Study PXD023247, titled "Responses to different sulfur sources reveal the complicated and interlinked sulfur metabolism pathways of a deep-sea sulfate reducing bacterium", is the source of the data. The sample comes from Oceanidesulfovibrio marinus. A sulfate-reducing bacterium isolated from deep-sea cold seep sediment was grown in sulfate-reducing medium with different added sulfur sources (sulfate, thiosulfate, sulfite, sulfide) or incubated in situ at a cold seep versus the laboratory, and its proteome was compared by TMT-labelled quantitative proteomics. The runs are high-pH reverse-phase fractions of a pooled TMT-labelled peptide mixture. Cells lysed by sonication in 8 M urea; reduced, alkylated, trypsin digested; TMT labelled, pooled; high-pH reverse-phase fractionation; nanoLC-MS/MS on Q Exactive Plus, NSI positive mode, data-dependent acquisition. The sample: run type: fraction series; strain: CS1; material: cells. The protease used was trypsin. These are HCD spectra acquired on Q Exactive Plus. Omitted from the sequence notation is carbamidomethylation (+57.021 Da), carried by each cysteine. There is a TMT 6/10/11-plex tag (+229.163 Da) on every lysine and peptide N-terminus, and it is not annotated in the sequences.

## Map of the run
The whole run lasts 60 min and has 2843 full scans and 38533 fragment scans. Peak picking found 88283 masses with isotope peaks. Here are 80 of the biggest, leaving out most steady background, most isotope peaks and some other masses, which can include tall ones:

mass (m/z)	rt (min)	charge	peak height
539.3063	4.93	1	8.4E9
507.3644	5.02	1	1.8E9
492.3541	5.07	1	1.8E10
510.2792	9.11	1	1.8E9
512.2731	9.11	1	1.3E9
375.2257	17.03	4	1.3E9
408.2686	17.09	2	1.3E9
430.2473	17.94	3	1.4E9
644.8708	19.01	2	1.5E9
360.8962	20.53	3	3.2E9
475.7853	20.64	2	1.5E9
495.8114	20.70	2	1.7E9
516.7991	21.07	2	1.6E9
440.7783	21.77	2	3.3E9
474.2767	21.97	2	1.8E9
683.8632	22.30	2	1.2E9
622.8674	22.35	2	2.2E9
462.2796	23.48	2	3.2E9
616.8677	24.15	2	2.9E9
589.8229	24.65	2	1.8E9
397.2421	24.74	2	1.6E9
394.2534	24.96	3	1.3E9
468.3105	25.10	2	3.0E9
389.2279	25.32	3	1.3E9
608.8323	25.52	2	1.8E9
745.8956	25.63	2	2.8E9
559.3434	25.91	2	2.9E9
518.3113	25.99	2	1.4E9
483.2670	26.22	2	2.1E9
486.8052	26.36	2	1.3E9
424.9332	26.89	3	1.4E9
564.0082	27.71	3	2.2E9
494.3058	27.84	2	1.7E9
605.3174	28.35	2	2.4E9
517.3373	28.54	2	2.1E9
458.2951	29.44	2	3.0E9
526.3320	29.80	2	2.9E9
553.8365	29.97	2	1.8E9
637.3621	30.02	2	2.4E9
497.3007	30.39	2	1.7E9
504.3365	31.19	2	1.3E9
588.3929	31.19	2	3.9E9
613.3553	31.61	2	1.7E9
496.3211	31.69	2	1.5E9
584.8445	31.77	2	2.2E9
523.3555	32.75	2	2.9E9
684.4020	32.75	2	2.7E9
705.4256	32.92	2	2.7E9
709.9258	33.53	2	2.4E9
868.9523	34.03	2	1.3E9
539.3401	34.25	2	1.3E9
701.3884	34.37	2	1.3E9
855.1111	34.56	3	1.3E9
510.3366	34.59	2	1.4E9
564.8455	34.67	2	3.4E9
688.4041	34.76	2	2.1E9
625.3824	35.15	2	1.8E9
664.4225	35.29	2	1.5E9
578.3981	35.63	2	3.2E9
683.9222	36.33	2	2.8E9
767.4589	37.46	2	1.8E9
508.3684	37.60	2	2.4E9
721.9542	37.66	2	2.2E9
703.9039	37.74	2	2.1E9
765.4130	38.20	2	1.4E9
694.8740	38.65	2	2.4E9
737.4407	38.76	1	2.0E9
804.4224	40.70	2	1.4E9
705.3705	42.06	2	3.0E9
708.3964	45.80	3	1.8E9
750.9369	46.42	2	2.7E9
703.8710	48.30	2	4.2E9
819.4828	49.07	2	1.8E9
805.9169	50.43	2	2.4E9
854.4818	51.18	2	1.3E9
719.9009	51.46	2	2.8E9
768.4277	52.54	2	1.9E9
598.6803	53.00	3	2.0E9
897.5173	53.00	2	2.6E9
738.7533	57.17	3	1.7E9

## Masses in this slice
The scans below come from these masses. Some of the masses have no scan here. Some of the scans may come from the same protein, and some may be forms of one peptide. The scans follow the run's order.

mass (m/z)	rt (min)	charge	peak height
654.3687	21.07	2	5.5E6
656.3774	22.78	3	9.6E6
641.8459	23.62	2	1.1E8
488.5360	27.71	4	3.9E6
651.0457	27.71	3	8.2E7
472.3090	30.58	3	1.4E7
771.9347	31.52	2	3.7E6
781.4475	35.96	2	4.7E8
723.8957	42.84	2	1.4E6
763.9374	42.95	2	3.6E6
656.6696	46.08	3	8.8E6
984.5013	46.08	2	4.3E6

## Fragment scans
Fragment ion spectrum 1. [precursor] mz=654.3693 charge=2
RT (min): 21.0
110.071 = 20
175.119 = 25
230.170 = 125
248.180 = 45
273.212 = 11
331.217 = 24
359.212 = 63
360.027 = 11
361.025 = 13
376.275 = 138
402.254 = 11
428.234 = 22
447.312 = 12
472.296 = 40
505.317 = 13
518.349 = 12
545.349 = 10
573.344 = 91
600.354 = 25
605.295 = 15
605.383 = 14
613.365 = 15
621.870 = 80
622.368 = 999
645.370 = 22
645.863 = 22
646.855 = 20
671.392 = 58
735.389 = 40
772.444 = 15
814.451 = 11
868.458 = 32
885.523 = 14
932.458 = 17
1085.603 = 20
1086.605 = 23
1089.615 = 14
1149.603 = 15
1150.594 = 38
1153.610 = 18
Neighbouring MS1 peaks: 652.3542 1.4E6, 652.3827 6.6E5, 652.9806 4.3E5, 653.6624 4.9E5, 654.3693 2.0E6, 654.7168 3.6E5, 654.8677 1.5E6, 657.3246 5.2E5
Fragment annotation: y1 +K 376.28, y4 +PM[+15.9949]D 735.39, b1 +E 359.21, b2 +L 472.30, b3 +T 573.34, b6 +PM[+15.9949]D 932.46, y4-CH4SO 671.39, y6-CH4SO 885.52, b6-CH4SO 868.46, a1 331.22, a3 545.35, prec-CH4SO²⁺ 622.37, cleaved tag 230.17
Best match: ELTPM[+15.9949]DK (very high, 98%)

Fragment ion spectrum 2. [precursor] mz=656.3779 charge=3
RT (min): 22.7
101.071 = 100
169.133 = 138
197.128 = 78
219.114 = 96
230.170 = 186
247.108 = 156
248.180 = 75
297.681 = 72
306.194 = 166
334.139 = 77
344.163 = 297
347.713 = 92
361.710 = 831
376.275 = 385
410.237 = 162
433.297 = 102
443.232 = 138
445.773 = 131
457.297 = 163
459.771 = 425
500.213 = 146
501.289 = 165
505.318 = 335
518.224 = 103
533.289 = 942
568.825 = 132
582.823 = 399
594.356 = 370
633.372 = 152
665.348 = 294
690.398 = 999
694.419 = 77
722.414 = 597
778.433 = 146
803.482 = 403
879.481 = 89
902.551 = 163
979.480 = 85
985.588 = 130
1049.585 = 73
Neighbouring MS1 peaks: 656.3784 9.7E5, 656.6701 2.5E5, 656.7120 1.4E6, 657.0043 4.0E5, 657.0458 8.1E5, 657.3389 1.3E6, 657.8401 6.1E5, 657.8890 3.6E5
Fragment annotation: y1 +K 376.28, y2 +E 505.32, y3 +Q 633.37, y4 +G 690.40, y5 +I 803.48, y6 +V 902.55, y7 +M[+15.9949] 1049.59, b2 +VQ 457.30, b3 +H 594.36, b3²⁺ 297.68, b4 +Q 722.41, b4²⁺ 361.71, b5²⁺ +P 410.24, b6²⁺ +V 459.77, b7²⁺ +M[+15.9949] 533.29, b8²⁺ +V 582.82, y7-CH4SO 985.59, a4 694.42, PV-CO internal 169.13, PV internal 197.13, PVM[+15.9949] internal 344.16, PVM[+15.9949]V internal 443.23, immonium Q 101.07, cleaved tag 230.17
Best match: VQHQPVM[+15.9949]VIGQEK (very high, 99%)

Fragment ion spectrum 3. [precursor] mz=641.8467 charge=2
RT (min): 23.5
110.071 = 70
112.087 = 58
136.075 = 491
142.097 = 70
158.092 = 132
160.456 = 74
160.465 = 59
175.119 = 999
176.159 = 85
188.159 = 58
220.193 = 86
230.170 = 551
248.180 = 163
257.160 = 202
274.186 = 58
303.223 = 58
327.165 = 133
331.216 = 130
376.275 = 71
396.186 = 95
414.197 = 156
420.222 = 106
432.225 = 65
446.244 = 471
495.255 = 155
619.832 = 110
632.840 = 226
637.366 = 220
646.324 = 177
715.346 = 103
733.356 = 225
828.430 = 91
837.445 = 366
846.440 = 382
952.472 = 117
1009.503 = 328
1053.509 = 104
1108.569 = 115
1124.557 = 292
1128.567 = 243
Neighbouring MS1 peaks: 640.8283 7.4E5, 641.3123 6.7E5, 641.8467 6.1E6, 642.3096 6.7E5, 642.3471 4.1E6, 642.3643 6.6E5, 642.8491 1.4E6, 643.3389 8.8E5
Fragment annotation: y1 +R 175.12, y2 +V 274.19, y5 +SLY 637.37, y7 +AE 837.45, y8 +D 952.47, b1 +T 331.22, b2 +D 446.24, b4 +AE 646.32, b5 +S 733.36, b6 +L 846.44, b7 +Y 1009.50, b8 +V 1108.57, y1-NH3 158.09, y2-NH3 257.16, y3-NH3 420.22, b5-H2O 715.35, b6-H2O 828.43, a1 303.22, prec-H2O²⁺ 632.84, immonium R-NH3 112.09, immonium Y 136.08, cleaved tag 230.17
Best match: TDAESLYVR (very high, 99%)

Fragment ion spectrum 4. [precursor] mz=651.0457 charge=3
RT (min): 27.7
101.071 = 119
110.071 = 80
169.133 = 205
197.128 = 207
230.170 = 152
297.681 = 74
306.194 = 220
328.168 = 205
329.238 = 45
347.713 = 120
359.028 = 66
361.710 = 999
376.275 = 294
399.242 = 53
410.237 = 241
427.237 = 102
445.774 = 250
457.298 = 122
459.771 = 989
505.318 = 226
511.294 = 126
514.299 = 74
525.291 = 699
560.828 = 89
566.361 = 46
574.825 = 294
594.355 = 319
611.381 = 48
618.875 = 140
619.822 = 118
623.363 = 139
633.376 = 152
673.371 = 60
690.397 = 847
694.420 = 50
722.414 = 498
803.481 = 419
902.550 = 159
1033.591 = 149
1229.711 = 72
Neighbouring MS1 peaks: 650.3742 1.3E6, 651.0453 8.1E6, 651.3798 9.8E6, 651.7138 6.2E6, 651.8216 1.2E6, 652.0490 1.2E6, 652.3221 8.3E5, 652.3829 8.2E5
Compared with scan 2, this peptide measures about 16.00 Da lighter. The peaks in common include scan 2's b5²⁺, b6²⁺, y1, y2, y3, y4, y5 and y6. Moved by the same mass, divided by the ion's charge: scan 2's b7²⁺ to 525.29, b8²⁺ to 574.83, y7 to 1033.59.
Fragment annotation: y1 +K 376.28, y2 +E 505.32, y3 +Q 633.38, y4 +G 690.40, y5 +I 803.48, y6 +V 902.55, y7 +M 1033.59, y9 +PV 1229.71, b1 +V 329.24, b2 +Q 457.30, b3 +H 594.36, b3²⁺ 297.68, b4 +Q 722.41, b4²⁺ 361.71, b5²⁺ +P 410.24, b6²⁺ +V 459.77, b7²⁺ +M 525.29, b8²⁺ +V 574.83, y4-NH3 673.37, a3 566.36, a4 694.42, PV-CO internal 169.13, PV internal 197.13, PVM internal 328.17, PVMV internal 427.24, immonium Q 101.07, immonium H 110.07, cleaved tag 230.17
Best match: VQHQPVMVIGQEK (very high, 99%)

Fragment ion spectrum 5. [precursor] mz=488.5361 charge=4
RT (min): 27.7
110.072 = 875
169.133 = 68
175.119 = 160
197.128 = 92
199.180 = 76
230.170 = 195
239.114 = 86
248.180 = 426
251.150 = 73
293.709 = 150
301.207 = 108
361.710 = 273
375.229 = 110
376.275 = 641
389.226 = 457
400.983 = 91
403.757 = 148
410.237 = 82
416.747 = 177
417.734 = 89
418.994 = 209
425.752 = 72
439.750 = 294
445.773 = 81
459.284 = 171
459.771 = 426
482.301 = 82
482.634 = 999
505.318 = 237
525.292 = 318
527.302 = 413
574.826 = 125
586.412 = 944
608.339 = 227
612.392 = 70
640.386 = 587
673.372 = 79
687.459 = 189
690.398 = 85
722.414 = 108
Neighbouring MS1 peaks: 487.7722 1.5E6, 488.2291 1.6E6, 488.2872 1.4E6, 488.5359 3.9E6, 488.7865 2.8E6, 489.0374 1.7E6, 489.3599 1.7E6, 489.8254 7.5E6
Same neutral mass as scan 4, in a different charge state and at about the same time. The peaks in common include scan 4's b4²⁺, b5²⁺, b6²⁺, b7²⁺, b8²⁺, y1, y2 and y4.
Fragment annotation: y1 +K 376.28, y2 +E 505.32, y4 +GQ 690.40, b4 722.41, b4²⁺ 361.71, b5²⁺ +P 410.24, b6²⁺ +V 459.77, b7²⁺ +M 525.29, b8²⁺ +V 574.83, y4-NH3 673.37, immonium H 110.07, cleaved tag 230.17
Best match: VQHQPVMVIGQEK (very high, 99%)
Likely also present: APEIHTPLK, charge 3, m/z 488.64; its peaks: b3 527.30, y3 586.41, b4 640.39, y4 687.46

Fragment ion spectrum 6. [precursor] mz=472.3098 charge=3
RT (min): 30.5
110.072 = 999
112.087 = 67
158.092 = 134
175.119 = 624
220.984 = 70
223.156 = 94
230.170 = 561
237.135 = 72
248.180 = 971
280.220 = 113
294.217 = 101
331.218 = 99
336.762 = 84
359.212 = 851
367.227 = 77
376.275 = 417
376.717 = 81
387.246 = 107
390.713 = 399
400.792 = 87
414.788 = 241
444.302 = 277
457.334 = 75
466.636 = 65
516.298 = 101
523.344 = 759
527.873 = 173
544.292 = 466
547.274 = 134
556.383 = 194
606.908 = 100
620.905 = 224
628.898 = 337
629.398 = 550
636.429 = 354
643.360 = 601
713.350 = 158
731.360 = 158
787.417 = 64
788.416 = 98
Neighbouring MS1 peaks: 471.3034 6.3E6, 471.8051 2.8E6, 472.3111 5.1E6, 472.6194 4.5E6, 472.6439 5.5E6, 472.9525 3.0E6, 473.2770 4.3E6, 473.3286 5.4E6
Fragment annotation: y1 +R 175.12, b1²⁺ +K 294.22, b3²⁺ +LQ 414.79, b5²⁺ +LL 527.87, b6²⁺ +G 556.38, b7²⁺ +E 620.91, y1-NH3 158.09, prec-NH3³⁺ 466.64, immonium R-NH3 112.09, cleaved tag 230.17
Best match: KLQLLGER (very high, 99%)

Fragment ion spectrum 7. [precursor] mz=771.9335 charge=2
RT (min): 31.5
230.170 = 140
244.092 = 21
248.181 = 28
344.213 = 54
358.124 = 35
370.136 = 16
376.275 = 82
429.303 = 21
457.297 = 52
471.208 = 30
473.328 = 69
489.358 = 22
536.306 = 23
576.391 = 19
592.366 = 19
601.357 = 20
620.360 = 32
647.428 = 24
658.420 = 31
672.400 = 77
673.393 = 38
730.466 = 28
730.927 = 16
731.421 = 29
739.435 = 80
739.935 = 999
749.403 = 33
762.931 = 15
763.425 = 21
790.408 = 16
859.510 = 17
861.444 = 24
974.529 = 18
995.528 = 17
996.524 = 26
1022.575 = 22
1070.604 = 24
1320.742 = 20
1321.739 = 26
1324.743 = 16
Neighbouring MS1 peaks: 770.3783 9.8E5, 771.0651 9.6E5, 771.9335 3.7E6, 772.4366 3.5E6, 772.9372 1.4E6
Fragment annotation: y1 +K 376.28, y2 +L 489.36, y3 +S 576.39, y4 +A 647.43, b1 +N 344.21, b2 +L 457.30, b3 +Y 620.36, b4 +E 749.40, y5-CH4SO 730.47, y6-CH4SO 859.51, y7-CH4SO 1022.58, a2 429.30, a3 592.37, prec-CH4SO²⁺ 739.94, prec-H2O²⁺ 762.93, prec-NH3²⁺ 763.43, cleaved tag 230.17
Best match: NLYEM[+15.9949]ASLK (very high, 99%)

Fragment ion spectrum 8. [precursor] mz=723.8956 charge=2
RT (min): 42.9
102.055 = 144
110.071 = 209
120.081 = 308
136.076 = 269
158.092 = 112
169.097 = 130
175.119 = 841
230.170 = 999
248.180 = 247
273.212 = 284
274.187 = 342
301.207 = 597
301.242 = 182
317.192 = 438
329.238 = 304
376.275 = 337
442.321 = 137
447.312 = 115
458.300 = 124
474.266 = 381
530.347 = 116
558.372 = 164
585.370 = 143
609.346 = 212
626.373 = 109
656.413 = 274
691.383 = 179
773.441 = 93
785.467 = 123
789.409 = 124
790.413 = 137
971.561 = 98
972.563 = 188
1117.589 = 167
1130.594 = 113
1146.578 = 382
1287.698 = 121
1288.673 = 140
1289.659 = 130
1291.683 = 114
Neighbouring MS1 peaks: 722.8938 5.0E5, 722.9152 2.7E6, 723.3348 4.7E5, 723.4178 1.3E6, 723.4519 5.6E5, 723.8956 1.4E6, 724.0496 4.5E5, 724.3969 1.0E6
Fragment annotation: y1 +R 175.12, y3 +AA 317.19, y10 1146.58, b1 +A 301.21, b4 +PVE 626.37, b5 +F 773.44, b8 +IEN[+0.9840] 1130.59, y1-NH3 158.09, a1 273.21, immonium E 102.06, immonium F 120.08, cleaved tag 230.17
Best match: APVEFIEN[+0.9840]AAR (very high, 99%)

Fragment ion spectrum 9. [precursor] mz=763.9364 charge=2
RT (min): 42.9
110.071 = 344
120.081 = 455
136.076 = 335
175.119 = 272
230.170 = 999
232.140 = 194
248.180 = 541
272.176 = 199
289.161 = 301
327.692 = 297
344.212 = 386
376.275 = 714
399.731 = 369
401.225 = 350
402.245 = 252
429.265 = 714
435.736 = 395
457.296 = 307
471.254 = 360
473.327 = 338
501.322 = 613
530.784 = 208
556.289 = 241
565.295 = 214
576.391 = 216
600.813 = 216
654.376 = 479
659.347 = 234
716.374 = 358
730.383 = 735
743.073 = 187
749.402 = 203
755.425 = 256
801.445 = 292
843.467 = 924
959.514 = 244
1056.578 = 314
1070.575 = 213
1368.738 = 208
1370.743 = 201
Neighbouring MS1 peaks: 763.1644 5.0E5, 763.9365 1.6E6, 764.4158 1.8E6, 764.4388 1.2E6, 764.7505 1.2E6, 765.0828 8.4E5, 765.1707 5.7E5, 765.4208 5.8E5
Compared with scan 7, the neutral mass is about 15.99 Da lighter. Recurring here: that scan's b1, b2, b4, y1 and y3.
Fragment annotation: y1 +K 376.28, y3 +SL 576.39, y7 1070.58, b1 +N 344.21, b2 +L 457.30, b4 +YE 749.40, prec-NH3²⁺ 755.43, immonium Y 136.08, cleaved tag 230.17
Best match: NLYEMASLK (very high, 99%)

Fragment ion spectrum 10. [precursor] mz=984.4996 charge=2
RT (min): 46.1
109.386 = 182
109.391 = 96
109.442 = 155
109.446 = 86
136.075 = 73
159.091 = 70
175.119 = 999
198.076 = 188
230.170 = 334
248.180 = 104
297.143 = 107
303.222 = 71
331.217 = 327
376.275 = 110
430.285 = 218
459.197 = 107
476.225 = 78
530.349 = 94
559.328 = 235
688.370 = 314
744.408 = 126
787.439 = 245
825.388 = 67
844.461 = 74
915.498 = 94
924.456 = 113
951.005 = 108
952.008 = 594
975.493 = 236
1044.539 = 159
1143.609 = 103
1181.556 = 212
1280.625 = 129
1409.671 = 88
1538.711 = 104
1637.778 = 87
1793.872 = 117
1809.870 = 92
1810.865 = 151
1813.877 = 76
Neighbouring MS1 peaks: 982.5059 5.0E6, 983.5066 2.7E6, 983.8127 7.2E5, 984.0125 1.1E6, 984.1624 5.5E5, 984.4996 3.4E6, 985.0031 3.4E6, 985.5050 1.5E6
Fragment annotation: y1 +R 175.12, y3 +WD 476.23, y6 +SYV 825.39, y7 +V 924.46, y10 +GAE 1181.56, y11 +V 1280.63, y12 +E 1409.67, y13 +E 1538.71, y14 +V 1637.78, b1 +T 331.22, b2 +V 430.29, b3 +E 559.33, b4 +E 688.37, b5 +V 787.44, b6 +G 844.46, b7 +A 915.50, b8 +E 1044.54, b9 +V 1143.61, b14 1793.87, y3-NH3 459.20, a1 303.22, prec-H2O²⁺ 975.49, immonium Y 136.08, immonium W 159.09, cleaved tag 230.17
Best match: TVEEVGAEVSYVWDR (very high, 99%)

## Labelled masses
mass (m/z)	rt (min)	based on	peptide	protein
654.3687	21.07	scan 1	ELTPM[+15.9949]DK	Acetyl-coenzyme A carboxylase carboxyl transferase subunits beta/alpha (A0A6P1ZHS4)
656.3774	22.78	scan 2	VQHQPVM[+15.9949]VIGQEK	Acetyl-coenzyme A carboxylase carboxyl transferase subunits beta/alpha (A0A6P1ZHS4)
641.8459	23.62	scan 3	TDAESLYVR	Acetyl-coenzyme A carboxylase carboxyl transferase subunits beta/alpha (A0A6P1ZHS4)
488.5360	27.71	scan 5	VQHQPVMVIGQEK	Acetyl-coenzyme A carboxylase carboxyl transferase subunits beta/alpha (A0A6P1ZHS4)
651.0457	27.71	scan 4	VQHQPVMVIGQEK	Acetyl-coenzyme A carboxylase carboxyl transferase subunits beta/alpha (A0A6P1ZHS4)
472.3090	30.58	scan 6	KLQLLGER	Acetyl-coenzyme A carboxylase carboxyl transferase subunits beta/alpha (A0A6P1ZHS4)
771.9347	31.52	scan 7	NLYEM[+15.9949]ASLK	Acetyl-coenzyme A carboxylase carboxyl transferase subunits beta/alpha (A0A6P1ZHS4)
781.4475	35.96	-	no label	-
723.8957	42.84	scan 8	APVEFIEN[+0.9840]AAR	Acetyl-coenzyme A carboxylase carboxyl transferase subunits beta/alpha (A0A6P1ZHS4)
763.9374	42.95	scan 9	NLYEMASLK	Acetyl-coenzyme A carboxylase carboxyl transferase subunits beta/alpha (A0A6P1ZHS4)
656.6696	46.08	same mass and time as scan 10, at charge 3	TVEEVGAEVSYVWDR	Acetyl-coenzyme A carboxylase carboxyl transferase subunits beta/alpha (A0A6P1ZHS4)
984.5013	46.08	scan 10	TVEEVGAEVSYVWDR	Acetyl-coenzyme A carboxylase carboxyl transferase subunits beta/alpha (A0A6P1ZHS4)

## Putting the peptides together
- Scans 1, 2, 3, 4, 5, 6, 7, 8, 9 and 10: 7 peptides of Acetyl-coenzyme A carboxylase carboxyl transferase subunits beta/alpha (DQK91_13290, A0A6P1ZHS4). These scans cover residues 6-13, 72-78, 131-143, 202-210, 263-273, 347-355 and 422-436 of its 755 residues.